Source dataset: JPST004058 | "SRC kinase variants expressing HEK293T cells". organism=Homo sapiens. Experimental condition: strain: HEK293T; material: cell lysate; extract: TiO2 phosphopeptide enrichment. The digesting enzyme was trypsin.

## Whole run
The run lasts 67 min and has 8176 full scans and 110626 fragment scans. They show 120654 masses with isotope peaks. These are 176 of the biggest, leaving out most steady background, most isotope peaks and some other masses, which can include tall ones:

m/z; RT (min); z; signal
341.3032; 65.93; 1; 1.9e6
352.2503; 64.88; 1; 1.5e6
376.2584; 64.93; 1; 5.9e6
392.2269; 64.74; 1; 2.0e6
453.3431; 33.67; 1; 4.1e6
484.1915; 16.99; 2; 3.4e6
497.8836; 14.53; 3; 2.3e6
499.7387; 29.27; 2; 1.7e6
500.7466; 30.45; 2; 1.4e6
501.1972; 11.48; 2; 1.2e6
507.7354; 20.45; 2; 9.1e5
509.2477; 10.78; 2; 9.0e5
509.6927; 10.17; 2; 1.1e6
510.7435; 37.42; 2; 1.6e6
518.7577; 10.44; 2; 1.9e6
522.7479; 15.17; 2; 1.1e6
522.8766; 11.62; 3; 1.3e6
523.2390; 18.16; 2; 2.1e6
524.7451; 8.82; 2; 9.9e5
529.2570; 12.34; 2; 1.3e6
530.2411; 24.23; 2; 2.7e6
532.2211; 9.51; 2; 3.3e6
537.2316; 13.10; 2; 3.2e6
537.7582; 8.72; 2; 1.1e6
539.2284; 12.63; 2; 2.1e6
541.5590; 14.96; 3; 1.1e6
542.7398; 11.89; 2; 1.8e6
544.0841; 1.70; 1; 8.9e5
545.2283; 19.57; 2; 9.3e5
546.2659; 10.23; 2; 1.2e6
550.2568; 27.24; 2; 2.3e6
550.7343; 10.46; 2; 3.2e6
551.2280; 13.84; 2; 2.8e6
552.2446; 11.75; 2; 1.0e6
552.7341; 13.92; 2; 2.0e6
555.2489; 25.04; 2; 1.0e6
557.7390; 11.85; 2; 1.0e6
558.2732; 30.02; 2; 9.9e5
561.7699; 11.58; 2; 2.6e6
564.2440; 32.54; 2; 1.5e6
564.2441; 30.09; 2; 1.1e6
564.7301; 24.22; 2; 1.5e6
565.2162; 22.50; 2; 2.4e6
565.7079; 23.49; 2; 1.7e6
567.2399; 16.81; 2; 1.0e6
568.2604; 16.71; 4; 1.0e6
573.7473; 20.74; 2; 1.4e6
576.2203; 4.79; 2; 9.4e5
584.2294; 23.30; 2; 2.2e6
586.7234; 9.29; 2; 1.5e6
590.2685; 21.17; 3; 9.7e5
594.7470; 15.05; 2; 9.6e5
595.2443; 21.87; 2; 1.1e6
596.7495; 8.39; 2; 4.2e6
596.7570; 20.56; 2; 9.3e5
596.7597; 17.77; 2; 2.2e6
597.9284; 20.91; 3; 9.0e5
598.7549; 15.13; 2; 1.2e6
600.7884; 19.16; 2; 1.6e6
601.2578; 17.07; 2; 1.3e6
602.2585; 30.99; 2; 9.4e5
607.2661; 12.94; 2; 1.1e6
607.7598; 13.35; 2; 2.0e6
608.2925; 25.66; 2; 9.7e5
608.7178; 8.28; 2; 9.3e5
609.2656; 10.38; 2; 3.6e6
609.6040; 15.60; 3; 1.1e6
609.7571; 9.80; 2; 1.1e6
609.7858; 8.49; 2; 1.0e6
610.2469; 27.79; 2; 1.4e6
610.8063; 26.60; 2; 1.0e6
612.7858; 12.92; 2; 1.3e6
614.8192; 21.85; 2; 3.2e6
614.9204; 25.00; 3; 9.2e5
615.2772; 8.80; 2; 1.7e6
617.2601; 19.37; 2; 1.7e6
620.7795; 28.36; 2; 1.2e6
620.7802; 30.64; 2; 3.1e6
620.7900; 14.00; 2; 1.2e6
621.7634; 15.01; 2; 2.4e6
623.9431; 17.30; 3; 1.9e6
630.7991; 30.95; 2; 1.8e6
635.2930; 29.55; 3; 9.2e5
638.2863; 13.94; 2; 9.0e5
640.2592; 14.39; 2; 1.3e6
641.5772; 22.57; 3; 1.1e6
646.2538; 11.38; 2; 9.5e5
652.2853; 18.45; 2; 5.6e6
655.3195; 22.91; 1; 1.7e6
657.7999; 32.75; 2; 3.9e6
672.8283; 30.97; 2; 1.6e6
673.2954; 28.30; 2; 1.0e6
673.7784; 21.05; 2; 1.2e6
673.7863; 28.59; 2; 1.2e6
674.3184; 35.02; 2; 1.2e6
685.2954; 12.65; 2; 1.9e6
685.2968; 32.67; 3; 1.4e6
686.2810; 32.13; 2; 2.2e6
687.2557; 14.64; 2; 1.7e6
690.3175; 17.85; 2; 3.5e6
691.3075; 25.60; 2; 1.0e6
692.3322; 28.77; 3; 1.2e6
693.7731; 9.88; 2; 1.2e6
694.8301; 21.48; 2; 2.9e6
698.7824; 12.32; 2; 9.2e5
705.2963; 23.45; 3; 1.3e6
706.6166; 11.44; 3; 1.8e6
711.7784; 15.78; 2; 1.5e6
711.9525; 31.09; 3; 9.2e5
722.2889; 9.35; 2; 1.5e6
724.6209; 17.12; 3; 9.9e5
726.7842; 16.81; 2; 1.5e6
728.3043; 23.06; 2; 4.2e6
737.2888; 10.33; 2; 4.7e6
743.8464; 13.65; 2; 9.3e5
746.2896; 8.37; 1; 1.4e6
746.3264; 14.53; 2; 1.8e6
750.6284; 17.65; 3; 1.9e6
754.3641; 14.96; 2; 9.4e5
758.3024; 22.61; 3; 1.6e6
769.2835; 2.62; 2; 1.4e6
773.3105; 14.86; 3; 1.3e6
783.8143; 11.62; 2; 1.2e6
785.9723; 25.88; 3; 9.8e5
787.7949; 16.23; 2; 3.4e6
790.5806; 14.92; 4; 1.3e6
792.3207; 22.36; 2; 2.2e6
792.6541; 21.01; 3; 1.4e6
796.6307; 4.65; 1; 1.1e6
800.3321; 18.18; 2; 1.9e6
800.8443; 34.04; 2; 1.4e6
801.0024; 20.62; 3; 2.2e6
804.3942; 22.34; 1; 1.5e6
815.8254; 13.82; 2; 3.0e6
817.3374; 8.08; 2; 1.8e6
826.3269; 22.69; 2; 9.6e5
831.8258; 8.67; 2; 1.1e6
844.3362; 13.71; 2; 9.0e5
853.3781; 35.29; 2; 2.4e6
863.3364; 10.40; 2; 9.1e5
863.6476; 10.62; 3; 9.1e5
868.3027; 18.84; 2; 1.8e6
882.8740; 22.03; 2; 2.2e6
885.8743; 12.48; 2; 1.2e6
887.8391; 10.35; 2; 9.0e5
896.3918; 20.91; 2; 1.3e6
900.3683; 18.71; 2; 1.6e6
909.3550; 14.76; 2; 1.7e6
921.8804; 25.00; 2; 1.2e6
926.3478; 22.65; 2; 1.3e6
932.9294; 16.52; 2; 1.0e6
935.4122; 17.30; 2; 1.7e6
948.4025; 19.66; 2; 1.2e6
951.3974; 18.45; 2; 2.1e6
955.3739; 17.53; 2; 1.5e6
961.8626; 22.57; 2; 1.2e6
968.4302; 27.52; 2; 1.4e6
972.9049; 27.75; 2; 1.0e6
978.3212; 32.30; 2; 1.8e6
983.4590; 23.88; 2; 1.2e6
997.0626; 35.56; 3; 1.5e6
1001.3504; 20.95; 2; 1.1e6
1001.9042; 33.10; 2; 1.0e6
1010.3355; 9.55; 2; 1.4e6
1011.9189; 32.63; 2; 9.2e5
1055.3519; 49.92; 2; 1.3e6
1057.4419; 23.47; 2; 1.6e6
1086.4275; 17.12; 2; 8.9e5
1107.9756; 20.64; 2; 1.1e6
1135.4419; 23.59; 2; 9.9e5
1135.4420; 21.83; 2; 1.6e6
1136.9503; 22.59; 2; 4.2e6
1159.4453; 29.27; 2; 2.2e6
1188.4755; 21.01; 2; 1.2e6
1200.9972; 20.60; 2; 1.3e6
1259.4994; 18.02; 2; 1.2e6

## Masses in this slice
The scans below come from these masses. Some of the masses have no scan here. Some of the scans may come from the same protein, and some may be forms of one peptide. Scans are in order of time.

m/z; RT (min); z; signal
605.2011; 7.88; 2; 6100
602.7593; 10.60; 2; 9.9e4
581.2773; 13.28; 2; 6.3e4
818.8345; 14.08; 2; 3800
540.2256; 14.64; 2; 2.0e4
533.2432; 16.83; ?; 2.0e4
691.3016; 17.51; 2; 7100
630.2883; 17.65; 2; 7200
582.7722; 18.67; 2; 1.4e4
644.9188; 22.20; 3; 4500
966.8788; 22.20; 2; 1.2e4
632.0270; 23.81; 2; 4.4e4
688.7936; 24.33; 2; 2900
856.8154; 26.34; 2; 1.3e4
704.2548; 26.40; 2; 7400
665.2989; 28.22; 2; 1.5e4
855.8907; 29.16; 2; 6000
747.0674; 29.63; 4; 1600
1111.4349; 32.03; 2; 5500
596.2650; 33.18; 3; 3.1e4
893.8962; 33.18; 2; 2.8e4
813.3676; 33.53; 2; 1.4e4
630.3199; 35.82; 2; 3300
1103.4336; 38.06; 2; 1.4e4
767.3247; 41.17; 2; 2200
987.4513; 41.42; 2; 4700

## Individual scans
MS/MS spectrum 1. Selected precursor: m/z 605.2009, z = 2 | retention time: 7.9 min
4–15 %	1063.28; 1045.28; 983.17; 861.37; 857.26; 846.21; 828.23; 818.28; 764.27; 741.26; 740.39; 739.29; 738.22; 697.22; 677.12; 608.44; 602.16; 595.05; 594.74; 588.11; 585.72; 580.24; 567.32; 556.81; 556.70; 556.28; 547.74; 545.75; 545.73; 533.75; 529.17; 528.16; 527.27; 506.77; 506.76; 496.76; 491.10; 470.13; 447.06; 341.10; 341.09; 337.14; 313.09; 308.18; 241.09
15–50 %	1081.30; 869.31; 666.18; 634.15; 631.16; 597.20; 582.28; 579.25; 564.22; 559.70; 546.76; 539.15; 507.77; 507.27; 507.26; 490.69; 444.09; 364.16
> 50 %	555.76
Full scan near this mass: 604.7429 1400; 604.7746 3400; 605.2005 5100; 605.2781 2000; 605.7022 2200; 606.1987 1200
Peptide matches:
1. PY(ph)EC(cam)TDC(cam)GK (prob. 65%)
Fragment matches: 364.16 y3 | 580.24 y5 | 869.31 y7 | 341.09 b2 | 470.13 b3 | 1063.28 b8 | 828.23 b6-18 | 1045.28 b8-18 | 313.09 a2

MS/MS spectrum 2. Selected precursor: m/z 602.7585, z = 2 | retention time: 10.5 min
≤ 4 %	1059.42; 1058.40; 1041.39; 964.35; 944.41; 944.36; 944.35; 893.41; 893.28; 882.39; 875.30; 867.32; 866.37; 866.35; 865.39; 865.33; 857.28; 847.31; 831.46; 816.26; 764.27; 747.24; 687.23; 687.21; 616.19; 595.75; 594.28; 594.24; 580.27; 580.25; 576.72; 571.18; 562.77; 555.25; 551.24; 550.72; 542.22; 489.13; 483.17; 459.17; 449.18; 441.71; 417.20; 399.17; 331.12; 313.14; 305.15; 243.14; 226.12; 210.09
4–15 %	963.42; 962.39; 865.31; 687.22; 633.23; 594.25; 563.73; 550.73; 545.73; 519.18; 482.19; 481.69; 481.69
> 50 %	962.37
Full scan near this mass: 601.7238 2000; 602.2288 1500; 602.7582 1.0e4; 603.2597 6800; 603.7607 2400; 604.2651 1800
Peptide matches:
1. NKPTMNY(ph)EK (prob. 99%)
Source protein: GA-binding protein alpha chain (GABPA, Q06546)
Fragment matches: 519.18 y3 | 633.23 y4 | 764.27 y5 | 865.31 y6 | 962.37 y7 | 481.69 y7(2+) | 545.73 y8(2+) | 243.14 b2 | 1058.40 b8 | 616.19 y4-17 | 747.24 y5-17 | 847.31 y6-18 | 944.36 y7-18 | 226.12 b2-17 | 555.25 b5-17 | 1041.39 b8-17 | 594.24 p-17(2+) | 687.22 PTMNY(ph) internal | 816.26 PTMNY(ph)E internal

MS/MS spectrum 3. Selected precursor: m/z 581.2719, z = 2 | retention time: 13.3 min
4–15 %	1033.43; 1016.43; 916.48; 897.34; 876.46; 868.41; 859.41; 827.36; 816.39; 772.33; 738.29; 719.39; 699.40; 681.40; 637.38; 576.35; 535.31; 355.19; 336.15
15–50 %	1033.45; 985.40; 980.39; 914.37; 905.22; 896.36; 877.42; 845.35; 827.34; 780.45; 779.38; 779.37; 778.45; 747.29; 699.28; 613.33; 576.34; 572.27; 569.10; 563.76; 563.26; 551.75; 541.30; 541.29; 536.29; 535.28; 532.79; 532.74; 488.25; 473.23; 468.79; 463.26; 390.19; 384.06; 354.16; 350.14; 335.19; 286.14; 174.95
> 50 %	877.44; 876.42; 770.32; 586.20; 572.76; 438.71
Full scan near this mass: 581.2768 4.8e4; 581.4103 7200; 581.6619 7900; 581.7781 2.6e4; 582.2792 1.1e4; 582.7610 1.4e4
Peptide matches:
1. RAY(ph)DIAGSTK (prob. 99%)
Source protein: DNA topoisomerase 2-alpha (TOP2A, P11388)
Fragment matches: 335.19 y3 | 463.26 y5 | 576.34 y6 | 586.20 b4 | 699.28 b5 | 350.14 b5(2+) | 770.32 b6 | 827.34 b7 | 914.37 b8 | 896.36 b8-18 | 897.34 b8-17 | 572.27 p-18(2+) | 572.76 p-17(2+)

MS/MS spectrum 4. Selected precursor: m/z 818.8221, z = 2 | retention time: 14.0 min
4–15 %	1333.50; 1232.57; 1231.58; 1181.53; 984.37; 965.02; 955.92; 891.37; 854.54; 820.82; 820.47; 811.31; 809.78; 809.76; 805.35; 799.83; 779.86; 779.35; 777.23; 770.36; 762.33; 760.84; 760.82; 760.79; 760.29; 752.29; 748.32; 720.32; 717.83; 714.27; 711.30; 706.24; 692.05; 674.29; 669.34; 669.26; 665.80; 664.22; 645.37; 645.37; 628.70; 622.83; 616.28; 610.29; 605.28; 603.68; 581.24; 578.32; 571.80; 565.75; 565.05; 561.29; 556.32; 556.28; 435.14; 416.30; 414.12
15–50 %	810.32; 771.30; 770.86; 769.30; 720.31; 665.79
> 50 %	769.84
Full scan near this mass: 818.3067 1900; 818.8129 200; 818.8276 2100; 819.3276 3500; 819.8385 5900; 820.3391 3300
Peptide matches:
1. KPSTSDDS(ph)DSNFEK (prob. 15%)
2. KPS(ph)TSDDSDSNFEK (prob. 15%)
3. KPSTSDDSDS(ph)NFEK (prob. 10%)
4. KPSTS(ph)DDSDSNFEK (prob. 10%)
The doubt is over which residue is modified.
Source protein: DNA topoisomerase 2-alpha (TOP2A, P11388), if the peptide is right
Fragment matches (first sequence): 706.24 y12(2+) | 616.28 b6 | 769.84 p-98(2+) | 810.32 p-17(2+)

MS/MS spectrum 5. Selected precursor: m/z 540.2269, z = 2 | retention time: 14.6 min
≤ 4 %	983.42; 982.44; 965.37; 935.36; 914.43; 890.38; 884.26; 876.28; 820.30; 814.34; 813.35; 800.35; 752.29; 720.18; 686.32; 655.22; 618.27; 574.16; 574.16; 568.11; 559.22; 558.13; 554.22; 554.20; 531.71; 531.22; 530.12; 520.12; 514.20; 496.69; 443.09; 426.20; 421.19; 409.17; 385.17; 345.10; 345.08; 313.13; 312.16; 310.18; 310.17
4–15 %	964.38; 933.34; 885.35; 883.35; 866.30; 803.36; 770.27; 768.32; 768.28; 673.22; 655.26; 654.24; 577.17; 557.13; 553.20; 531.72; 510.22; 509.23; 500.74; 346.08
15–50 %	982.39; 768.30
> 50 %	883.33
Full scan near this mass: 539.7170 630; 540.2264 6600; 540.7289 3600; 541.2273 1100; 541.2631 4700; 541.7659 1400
Peptide matches:
1. PVDNTY(ph)YK (prob. 95%)
Source protein: Targeting protein for Xklp2 (TPX2, Q9ULW0)
Fragment matches: 310.17 y2 | 553.20 y3 | 654.24 y4 | 768.30 y5 | 883.33 y6 | 982.39 y7 | 312.16 b3 | 426.20 b4 | 770.27 b6 | 933.34 b7 | 866.30 y6-17 | 964.38 y7-18 | 965.37 y7-17 | 409.17 b4-17 | 509.23 b5-18 | 510.22 b5-17 | 531.22 p-18(2+) | 531.72 p-17(2+) | 574.16 DNTY(ph) internal

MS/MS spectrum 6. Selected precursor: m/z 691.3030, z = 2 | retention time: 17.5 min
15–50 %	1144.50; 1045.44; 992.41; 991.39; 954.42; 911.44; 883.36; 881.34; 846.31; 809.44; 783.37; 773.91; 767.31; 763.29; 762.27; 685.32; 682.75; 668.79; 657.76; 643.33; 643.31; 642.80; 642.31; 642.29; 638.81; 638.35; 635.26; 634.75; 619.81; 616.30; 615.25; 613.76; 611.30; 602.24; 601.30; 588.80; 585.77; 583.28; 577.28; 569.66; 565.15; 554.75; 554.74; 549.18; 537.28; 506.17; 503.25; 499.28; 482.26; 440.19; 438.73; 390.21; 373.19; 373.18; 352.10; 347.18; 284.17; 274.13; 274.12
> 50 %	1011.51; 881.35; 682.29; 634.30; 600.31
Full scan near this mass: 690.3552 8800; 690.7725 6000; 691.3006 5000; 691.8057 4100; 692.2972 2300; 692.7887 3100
Peptide matches:
1. LC(cam)VQNS(ph)PQEAR (prob. 99%)
Source protein: Cleavage stimulation factor subunit 2 (CSTF2, P33240)
Fragment matches: 503.25 y4 | 600.31 y5 | 767.31 y6 | 881.35 y7 | 554.74 y9(2+) | 634.75 y10(2+) | 274.12 b2 | 373.19 b3 | 583.28 y5-17 | 783.37 y7-98 | 911.44 y8-98 | 991.39 y8-18 | 585.77 y10-98(2+) | 642.31 p-98(2+) | 682.29 p-18(2+)

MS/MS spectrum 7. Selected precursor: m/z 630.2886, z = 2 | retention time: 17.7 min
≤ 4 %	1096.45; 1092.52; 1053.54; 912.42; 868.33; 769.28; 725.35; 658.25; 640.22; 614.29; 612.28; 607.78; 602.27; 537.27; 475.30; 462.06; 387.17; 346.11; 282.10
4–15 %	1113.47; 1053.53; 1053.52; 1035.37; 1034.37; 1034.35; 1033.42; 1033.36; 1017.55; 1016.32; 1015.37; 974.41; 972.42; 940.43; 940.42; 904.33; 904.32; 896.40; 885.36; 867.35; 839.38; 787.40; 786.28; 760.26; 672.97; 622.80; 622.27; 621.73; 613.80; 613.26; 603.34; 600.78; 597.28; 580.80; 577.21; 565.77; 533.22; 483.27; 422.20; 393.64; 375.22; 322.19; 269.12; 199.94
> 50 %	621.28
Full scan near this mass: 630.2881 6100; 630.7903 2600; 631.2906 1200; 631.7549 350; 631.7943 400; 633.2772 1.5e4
Peptide matches:
1. ERY(ph)QEVLDK (prob. 99%)
Source protein: RING finger protein 214 (RNF214, Q8ND24)
Fragment matches: 375.22 y3 | 603.34 y5 | 974.41 y7 | 565.77 y8(2+) | 786.28 b5 | 393.64 b5(2+) | 885.36 b6 | 1113.47 b8 | 269.12 b2-17 | 640.22 b4-17 | 867.35 b6-18 | 868.33 b6-17 | 1096.45 b8-17 | 621.28 p-18(2+)

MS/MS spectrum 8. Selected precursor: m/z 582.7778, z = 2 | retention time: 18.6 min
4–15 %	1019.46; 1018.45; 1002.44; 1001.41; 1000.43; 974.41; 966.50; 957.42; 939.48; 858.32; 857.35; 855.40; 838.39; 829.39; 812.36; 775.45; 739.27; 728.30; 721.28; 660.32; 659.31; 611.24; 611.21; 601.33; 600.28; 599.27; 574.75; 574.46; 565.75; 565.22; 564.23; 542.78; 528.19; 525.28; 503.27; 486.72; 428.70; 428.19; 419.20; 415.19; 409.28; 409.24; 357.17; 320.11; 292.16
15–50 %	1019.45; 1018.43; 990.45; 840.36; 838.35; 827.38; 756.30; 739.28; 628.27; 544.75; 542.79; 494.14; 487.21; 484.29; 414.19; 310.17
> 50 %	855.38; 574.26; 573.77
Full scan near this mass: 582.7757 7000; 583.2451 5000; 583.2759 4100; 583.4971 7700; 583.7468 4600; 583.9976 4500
Peptide matches:
1. QY(ph)RVEVYK (prob. 99%)
Source protein: DNA mismatch repair protein Msh2 (MSH2, P43246)
Fragment matches: 310.17 y2 | 409.24 y3 | 528.19 b3 | 756.30 b5 | 428.19 b6(2+) | 1018.43 b7 | 292.16 y2-18 | 775.45 y6-18 | 1019.46 y7-17 | 739.28 b5-17 | 838.35 b6-17 | 1000.43 b7-18 | 1001.41 b7-17 | 728.30 a5 | 573.77 p-18(2+) | 574.26 p-17(2+) | 484.29 RVEV internal

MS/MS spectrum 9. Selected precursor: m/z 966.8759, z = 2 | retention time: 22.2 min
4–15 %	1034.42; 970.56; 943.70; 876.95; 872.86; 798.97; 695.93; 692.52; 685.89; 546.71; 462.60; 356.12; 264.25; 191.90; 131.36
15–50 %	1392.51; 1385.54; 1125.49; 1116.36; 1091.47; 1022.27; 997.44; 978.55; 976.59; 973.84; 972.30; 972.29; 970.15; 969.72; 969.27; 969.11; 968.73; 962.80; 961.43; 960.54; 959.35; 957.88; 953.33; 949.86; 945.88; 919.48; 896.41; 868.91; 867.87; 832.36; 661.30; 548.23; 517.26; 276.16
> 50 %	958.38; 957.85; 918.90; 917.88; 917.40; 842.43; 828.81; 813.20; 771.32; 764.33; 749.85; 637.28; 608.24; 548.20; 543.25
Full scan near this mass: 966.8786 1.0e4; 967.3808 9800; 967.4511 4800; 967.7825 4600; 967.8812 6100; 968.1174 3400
Peptide matches:
1. YLEHGEY(ph)EGNLY(ph)GTK (prob. 90%)
Source protein: Protein PALS2 (PALS2, Q9NZW5)
Fragment matches: 548.20 y4 | 661.30 y5 | 832.36 y7 | 828.81 y13(2+) | 543.25 b4 | 1385.54 b11 | 917.88 p-98(2+) | 957.88 p-18(2+) | 958.38 p-18(2+) M+1

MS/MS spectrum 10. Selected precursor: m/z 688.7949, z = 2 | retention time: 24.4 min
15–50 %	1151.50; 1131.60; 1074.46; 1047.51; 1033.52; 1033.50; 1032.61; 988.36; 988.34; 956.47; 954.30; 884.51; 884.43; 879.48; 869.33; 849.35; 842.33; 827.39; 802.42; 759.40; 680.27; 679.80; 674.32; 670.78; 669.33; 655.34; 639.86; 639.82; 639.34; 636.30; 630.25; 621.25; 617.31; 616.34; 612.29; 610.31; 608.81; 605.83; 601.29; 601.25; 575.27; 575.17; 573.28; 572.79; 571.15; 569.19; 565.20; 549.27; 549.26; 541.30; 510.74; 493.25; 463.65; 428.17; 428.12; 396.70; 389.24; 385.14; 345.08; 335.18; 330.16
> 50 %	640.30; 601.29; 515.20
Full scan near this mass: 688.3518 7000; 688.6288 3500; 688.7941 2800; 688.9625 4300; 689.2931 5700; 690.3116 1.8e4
Peptide matches:
1. Y(ph)TTEFHELEK (prob. 85%)
Source protein: Wee1-like protein kinase (WEE1, P30291)
Fragment matches: 389.24 y3 | 655.34 y5 | 802.42 y6 | 345.08 b2 | 575.17 b4 | 988.34 b7 | 428.12 b3-18 | 679.80 p-18(2+) | 680.27 p-17(2+)

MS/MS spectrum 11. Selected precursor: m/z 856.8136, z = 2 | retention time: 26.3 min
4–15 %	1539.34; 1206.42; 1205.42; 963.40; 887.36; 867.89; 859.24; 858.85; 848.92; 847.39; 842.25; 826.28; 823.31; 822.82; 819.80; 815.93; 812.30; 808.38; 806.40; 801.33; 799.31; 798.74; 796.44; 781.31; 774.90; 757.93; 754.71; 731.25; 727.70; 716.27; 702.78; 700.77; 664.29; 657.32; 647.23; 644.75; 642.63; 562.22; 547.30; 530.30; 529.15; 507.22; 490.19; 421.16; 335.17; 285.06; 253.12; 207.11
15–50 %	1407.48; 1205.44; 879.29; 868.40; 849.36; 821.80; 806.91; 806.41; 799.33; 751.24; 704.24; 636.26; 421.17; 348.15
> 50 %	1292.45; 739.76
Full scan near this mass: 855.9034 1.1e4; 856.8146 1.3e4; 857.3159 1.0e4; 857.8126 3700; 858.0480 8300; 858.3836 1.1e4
Peptide matches:
1. AYADSY(ph)YYEDGGMK (prob. 70%)
2. AYADSYY(ph)YEDGGMK (prob. 20%)
3. AYADSYYY(ph)EDGGMK (prob. 5%)
The doubt is over which residue is modified.
Source protein: Coiled-coil domain-containing protein 50 (CCDC50, Q8IVM0)
Fragment matches (first sequence): 507.22 y5 | 636.26 y6 | 799.33 y7 | 1205.42 y9 | 1292.45 y10 | 1407.48 y11 | 704.24 y11(2+) | 739.76 y12(2+) | 421.17 b4 | 751.24 b6 | 1206.42 b9 | 781.31 y7-18 | 731.25 y12-17(2+) | 812.30 y13-18(2+) | 490.19 b5-18 | 207.11 a2

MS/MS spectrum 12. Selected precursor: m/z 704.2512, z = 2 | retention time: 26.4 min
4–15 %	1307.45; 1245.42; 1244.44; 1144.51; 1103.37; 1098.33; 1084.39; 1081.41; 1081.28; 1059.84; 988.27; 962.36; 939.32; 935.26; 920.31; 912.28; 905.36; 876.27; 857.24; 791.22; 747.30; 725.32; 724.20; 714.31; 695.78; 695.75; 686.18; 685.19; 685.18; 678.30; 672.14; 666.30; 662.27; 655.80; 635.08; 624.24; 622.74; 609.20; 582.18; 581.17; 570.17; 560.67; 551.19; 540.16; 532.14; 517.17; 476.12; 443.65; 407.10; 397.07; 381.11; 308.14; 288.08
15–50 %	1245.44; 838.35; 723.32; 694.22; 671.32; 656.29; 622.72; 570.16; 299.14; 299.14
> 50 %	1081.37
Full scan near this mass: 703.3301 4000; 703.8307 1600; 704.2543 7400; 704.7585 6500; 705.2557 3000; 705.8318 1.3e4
Peptide matches:
1. YYY(ph)DGDMIC(cam)K (prob. 98%)
Source protein: GA-binding protein alpha chain (GABPA, Q06546)
Fragment matches: 666.30 y5 | 723.32 y6 | 838.35 y7 | 1081.37 y8 | 1244.44 y9 | 622.72 y9(2+) | 570.16 b3 | 685.19 b4 | 857.24 b6 | 988.27 b7 | 724.20 b5-18 | 299.14 a2 | 695.75 p-17(2+) | 288.08 DGD internal

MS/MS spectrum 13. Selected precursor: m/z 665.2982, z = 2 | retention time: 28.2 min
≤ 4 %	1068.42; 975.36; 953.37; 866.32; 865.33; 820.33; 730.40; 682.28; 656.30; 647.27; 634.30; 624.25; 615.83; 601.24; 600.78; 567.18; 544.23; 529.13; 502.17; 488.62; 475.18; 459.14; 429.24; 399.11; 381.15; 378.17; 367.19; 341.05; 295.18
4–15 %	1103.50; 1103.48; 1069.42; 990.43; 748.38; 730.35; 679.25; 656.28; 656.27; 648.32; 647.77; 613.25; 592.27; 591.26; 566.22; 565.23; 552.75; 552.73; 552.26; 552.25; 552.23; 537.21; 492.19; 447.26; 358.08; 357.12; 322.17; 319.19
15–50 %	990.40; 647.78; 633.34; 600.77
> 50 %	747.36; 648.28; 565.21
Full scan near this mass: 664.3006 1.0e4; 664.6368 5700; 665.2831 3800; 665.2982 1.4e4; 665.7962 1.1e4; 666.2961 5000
Peptide matches:
1. EPLY(ph)NWQATK (prob. 99%)
Source protein: BTB/POZ domain-containing protein 1 (BTBD1, Q9H0C5)
Fragment matches: 447.26 y4 | 633.34 y5 | 1103.50 y8 | 552.25 y8(2+) | 600.78 y9(2+) | 429.24 y4-18 | 730.35 y6-17 | 592.27 y9-17(2+) | 322.17 b3-18 | 565.21 b4-18 | 679.25 b5-18 | 865.33 b6-18 | 866.32 b6-17 | 656.30 p-18(2+)

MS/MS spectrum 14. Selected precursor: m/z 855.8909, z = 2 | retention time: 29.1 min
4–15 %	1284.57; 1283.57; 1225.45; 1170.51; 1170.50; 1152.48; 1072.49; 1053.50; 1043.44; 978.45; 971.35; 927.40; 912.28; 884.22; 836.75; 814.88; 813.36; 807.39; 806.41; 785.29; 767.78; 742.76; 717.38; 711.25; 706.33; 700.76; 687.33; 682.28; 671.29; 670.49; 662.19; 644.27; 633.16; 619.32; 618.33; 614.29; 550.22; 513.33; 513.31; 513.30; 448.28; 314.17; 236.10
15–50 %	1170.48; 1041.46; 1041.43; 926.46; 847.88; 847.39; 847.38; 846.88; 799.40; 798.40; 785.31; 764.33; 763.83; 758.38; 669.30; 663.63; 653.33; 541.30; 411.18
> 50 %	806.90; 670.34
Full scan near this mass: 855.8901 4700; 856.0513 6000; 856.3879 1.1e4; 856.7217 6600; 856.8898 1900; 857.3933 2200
Peptide matches:
1. ALQDLENAAS(ph)GDATVR (prob. 75%)
2. ALQDLENAASGDAT(ph)VR (prob. 20%)
The doubt is over which residue is modified.
Source protein: Regulation of nuclear pre-mRNA domain-containing protein 1B (RPRD1B, Q9NQG5)
Fragment matches (first sequence): 785.31 y7 | 927.40 y9 | 1041.43 y10 | 1170.48 y11 | 1283.57 y12 | 763.83 y14(2+) | 541.30 b5 | 670.34 b6 | 926.46 b9 | 687.33 y7-98 | 758.38 y8-98 | 1072.49 y11-98 | 1152.48 y11-18 | 411.18 b4-17 | 513.30 a5 | 806.90 p-98(2+) | 846.88 p-18(2+) | 847.38 p-17(2+) | 764.33 y14(2+) M+1 | 847.88 p-17(2+) M+1 | 1284.57 y12 M+1

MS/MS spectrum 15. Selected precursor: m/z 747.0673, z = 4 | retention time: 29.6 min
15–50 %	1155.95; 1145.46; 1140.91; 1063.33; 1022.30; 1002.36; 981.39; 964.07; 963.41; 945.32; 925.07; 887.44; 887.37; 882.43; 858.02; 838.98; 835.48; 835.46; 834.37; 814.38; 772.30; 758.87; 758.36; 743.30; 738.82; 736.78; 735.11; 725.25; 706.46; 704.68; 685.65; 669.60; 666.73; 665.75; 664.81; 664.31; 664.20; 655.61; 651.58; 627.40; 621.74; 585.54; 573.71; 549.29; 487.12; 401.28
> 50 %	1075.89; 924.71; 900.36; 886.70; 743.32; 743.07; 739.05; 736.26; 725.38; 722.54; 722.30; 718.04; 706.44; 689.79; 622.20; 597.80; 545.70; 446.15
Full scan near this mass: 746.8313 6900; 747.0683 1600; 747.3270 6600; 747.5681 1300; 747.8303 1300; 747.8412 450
Peptide matches:
1. VNNPDNHAHY(ph)TEADDDDFEPHAIIR (prob. 90%)
Source protein: Mitogen-activated protein kinase kinase kinase kinase 5 (MAP4K5, Q9Y4K4)
Fragment matches: 401.28 y3 | 706.44 y6 | 835.48 y7 | 549.29 y9(2+) | 664.31 y11(2+) | 886.70 y22(3+) | 924.71 y23(3+) | 722.30 y24(4+) | 621.74 b10(2+) | 736.78 b12(2+) | 772.30 b13(2+) | 1002.36 b17(2+) | 1075.89 b18(2+) | 597.80 y10-18(2+) | 664.81 y11(2+) M+1 | 722.54 y24(4+) M+1

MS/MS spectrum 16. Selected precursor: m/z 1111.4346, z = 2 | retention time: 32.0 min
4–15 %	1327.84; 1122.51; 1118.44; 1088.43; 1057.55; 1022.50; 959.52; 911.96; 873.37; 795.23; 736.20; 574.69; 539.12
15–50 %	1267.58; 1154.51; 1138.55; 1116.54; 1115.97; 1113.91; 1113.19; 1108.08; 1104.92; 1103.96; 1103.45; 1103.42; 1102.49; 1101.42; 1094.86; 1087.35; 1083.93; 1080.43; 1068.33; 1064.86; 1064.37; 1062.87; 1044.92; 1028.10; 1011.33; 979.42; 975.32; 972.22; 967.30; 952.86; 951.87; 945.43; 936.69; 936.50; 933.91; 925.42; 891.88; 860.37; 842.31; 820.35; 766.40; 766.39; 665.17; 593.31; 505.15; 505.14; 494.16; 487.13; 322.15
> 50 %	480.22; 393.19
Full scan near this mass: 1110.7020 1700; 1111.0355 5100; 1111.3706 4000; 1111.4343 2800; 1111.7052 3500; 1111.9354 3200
Peptide matches:
1. GY(ph)GFC(cam)EYQDQETALSAM(ox)R (prob. 85%)
Source protein: Cleavage stimulation factor subunit 2 (CSTF2, P33240) (or a close relative)
Fragment matches: 322.15 y2 | 393.19 y3 | 480.22 y4 | 593.31 y5 | 1022.50 y9 | 505.15 b4 | 665.17 b5 | 487.13 b4-18 | 1068.33 b8-17

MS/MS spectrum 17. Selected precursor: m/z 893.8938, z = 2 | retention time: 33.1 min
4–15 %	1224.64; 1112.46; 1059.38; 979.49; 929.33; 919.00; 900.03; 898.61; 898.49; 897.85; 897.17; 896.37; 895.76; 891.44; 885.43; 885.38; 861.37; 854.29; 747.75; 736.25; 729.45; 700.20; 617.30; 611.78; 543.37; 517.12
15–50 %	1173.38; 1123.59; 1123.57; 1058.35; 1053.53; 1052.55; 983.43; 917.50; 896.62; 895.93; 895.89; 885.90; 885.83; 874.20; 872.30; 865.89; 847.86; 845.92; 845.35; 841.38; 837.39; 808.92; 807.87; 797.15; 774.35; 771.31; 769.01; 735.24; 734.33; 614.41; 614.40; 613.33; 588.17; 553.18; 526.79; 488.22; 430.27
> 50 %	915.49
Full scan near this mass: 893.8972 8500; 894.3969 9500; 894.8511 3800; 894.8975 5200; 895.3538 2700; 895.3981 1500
Peptide matches:
1. GDFY(ph)TAHGEDALLAAR (prob. 99%)
Source protein: DNA mismatch repair protein Msh2 (MSH2, P43246)
Fragment matches: 430.27 y4 | 543.37 y5 | 614.40 y6 | 915.49 y9 | 1052.55 y10 | 526.79 y10(2+) | 1123.59 y11 | 1224.64 y12 | 734.33 y13(2+) | 807.87 y14(2+) | 735.24 b6 | 872.30 b7 | 929.33 b8 | 1058.35 b9 | 1173.38 b10 | 771.31 b14(2+) | 854.29 b7-18 | 885.38 p-17(2+) | 553.18 Y(ph)TAH internal

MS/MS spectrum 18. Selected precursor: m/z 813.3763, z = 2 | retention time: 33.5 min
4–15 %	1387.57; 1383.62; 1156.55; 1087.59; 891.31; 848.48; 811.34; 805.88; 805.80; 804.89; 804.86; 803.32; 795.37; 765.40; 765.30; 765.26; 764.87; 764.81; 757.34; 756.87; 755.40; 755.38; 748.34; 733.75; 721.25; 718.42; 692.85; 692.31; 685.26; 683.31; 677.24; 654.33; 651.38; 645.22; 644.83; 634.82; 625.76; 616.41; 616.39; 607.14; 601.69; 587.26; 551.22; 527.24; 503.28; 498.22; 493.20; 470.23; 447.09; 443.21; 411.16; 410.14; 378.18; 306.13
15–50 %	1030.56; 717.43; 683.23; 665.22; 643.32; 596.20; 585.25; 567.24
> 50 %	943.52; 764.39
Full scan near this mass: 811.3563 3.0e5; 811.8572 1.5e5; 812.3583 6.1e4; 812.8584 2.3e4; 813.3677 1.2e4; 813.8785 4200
Peptide matches:
1. LES(ph)EGSPETLTNLR (prob. 99%)
Source protein: Very-long-chain (3R)-3-hydroxyacyl-CoA dehydratase 3 (HACD3, Q9P035)
Fragment matches: 503.28 y4 | 616.39 y5 | 717.43 y6 | 943.52 y8 | 1030.56 y9 | 1087.59 y10 | 1383.62 y12 | 692.31 y12(2+) | 410.14 b3 | 596.20 b5 | 683.23 b6 | 643.32 y12-98(2+) | 683.31 y12-18(2+) | 498.22 b5-98 | 585.25 b6-98 | 665.22 b6-18 | 811.34 b8-98 | 891.31 b8-18 | 764.39 p-98(2+) | 804.86 p-17(2+)

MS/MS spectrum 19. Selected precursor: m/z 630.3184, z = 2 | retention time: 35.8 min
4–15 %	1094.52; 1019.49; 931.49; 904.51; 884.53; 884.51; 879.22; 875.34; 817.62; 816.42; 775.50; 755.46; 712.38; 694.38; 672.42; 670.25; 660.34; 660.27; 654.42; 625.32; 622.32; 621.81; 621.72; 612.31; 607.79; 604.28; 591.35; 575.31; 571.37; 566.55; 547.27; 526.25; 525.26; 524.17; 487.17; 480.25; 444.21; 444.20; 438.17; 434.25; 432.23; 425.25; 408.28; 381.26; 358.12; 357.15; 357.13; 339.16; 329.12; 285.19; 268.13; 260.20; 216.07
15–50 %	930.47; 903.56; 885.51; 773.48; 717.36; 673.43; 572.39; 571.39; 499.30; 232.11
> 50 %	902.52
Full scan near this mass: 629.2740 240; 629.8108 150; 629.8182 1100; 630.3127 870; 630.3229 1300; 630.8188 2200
Peptide matches:
1. ETVNVITLY(ph)K (prob. 90%)
Source protein: Tumor susceptibility gene 101 protein (TSG101, Q99816)
Fragment matches: 604.28 y4 | 717.36 y5 | 816.42 y6 | 930.47 y7 | 444.21 b4 | 525.26 b5-18 | 526.25 b5-17 | 621.81 p-17(2+)

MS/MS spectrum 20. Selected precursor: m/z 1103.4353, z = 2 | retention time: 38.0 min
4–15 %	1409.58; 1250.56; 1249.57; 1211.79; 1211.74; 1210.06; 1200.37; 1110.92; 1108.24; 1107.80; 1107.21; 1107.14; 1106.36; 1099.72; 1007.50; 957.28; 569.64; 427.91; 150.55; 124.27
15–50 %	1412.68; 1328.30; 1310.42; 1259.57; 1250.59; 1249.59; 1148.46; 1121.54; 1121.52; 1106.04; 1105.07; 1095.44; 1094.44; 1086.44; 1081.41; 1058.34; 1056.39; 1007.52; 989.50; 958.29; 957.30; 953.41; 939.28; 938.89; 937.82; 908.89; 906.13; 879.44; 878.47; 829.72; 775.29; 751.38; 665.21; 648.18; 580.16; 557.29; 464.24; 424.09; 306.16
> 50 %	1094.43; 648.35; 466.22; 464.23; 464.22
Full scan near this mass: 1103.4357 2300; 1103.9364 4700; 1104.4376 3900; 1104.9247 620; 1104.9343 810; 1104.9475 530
Peptide matches:
1. GY(ph)GFC(cam)EYQDQETALSAMR (prob. 55%)
2. GYGFC(cam)EY(ph)QDQETALSAMR (prob. 35%)
The doubt is over which residue is modified.
Source protein: Cleavage stimulation factor subunit 2 (CSTF2, P33240) (or a close relative)
Fragment matches (first sequence): 306.16 y2 | 464.23 y4 | 648.35 y6 | 1121.52 y10 | 1249.59 y11 | 953.41 y16(2+) | 957.28 b7 | 1200.37 b9 | 939.28 b7-18 | 1310.42 b10-18 | 1094.43 p-18(2+) | 1250.59 y11 M+1

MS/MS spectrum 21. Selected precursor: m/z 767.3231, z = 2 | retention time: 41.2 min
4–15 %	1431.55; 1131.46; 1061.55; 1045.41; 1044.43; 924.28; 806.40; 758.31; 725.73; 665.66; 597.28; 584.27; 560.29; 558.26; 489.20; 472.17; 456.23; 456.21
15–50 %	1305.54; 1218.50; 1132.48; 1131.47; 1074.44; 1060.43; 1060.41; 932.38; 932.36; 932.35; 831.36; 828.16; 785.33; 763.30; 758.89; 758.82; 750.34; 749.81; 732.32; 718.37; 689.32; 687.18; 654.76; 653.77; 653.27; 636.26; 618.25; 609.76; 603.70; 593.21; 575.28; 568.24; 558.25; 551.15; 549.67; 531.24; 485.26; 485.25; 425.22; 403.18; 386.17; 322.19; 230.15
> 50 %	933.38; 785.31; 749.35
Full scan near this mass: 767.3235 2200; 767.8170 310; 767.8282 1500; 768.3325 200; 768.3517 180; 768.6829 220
Peptide matches:
1. LDSSAQFGY(ph)YFR (prob. 95%)
Source protein: DNA mismatch repair protein Msh2 (MSH2, P43246)
Fragment matches: 322.19 y2 | 485.25 y3 | 785.31 y5 | 932.38 y6 | 1060.43 y7 | 1131.47 y8 | 1218.50 y9 | 609.76 y9(2+) | 1305.54 y10 | 653.27 y10(2+) | 403.18 b4 | 749.35 b7 | 456.21 b5-18 | 584.27 b6-18 | 732.32 b7-17 | 758.31 p-18(2+) | 758.82 p-17(2+) | 653.77 y10(2+) M+1

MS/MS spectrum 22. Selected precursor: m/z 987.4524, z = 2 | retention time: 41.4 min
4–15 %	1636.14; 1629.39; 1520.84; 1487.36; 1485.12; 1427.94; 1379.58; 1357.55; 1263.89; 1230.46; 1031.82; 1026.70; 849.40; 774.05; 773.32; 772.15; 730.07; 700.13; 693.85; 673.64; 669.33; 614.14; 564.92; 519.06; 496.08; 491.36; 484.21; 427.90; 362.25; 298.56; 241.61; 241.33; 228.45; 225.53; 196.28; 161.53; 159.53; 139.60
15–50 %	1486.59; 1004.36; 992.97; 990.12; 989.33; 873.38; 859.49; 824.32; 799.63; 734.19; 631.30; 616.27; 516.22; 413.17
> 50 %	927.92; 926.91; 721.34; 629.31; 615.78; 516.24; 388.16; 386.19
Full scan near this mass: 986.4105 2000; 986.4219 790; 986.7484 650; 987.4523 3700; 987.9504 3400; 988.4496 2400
Peptide matches:
1. MQQQLDEY(ph)QELLDIK (prob. 90%)
Source protein: Prelamin-A/C (LMNA, P02545)
Fragment matches: 615.78 y9(2+) | 516.22 b4 | 629.31 b5 | 873.38 b7 | 1486.59 b11 | 721.34 y11-17(2+) | 849.40 y13-17(2+)

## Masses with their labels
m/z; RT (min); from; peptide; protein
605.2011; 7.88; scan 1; PY(ph)EC(cam)TDC(cam)GK (uncertain); -
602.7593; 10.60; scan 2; NKPTMNY(ph)EK; GABPA
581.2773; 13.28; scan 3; RAY(ph)DIAGSTK; TOP2A
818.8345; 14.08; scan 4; KPSTSDDS(ph)DSNFEK (only a guess); TOP2A, if the peptide is right
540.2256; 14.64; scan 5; PVDNTY(ph)YK; TPX2
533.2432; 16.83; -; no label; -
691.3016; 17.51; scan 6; LC(cam)VQNS(ph)PQEAR; CSTF2
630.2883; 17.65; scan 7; ERY(ph)QEVLDK; RNF214
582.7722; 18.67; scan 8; QY(ph)RVEVYK; MSH2
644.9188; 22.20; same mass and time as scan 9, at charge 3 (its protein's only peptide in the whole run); YLEHGEY(ph)EGNLY(ph)GTK; PALS2 (rests on one peptide)
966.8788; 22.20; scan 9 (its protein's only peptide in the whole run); YLEHGEY(ph)EGNLY(ph)GTK; PALS2 (rests on one peptide)
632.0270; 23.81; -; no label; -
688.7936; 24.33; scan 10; Y(ph)TTEFHELEK; WEE1
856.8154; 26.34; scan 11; AYADSY(ph)YYEDGGMK (site uncertain); CCDC50
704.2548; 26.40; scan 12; YYY(ph)DGDMIC(cam)K; GABPA
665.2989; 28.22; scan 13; EPLY(ph)NWQATK; BTBD1
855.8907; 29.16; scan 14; ALQDLENAAS(ph)GDATVR (site uncertain); RPRD1B
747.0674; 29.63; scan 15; VNNPDNHAHY(ph)TEADDDDFEPHAIIR; MAP4K5
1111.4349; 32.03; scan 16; GY(ph)GFC(cam)EYQDQETALSAM(ox)R; CSTF2 (or a close relative)
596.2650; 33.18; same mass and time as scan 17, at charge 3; GDFY(ph)TAHGEDALLAAR; MSH2
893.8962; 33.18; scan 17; GDFY(ph)TAHGEDALLAAR; MSH2
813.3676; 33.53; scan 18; LES(ph)EGSPETLTNLR; HACD3
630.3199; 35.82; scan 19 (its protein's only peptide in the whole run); ETVNVITLY(ph)K; TSG101 (rests on one peptide)
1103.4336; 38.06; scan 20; GY(ph)GFC(cam)EYQDQETALSAMR (site uncertain); CSTF2 (or a close relative)
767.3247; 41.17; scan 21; LDSSAQFGY(ph)YFR; MSH2
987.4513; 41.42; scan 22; MQQQLDEY(ph)QELLDIK; LMNA

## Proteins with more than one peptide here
- Scans 2 and 12: 2 peptides of GA-binding protein alpha chain (GABPA, Q06546). These scans cover residues 365-373 and 380-389 of its 454 residues.
- Scans 6, 16 and 20: 2 peptides of Cleavage stimulation factor subunit 2 (CSTF2, P33240). These scans cover residues 58-75 and 149-159 of its 577 residues. 1 of the peptides could also come from a close relative.
- Scans 8, 17 and 21: 3 peptides of DNA mismatch repair protein Msh2 (MSH2, P43246). These scans cover residues 40-55, 97-104 and 513-524 of its 934 residues.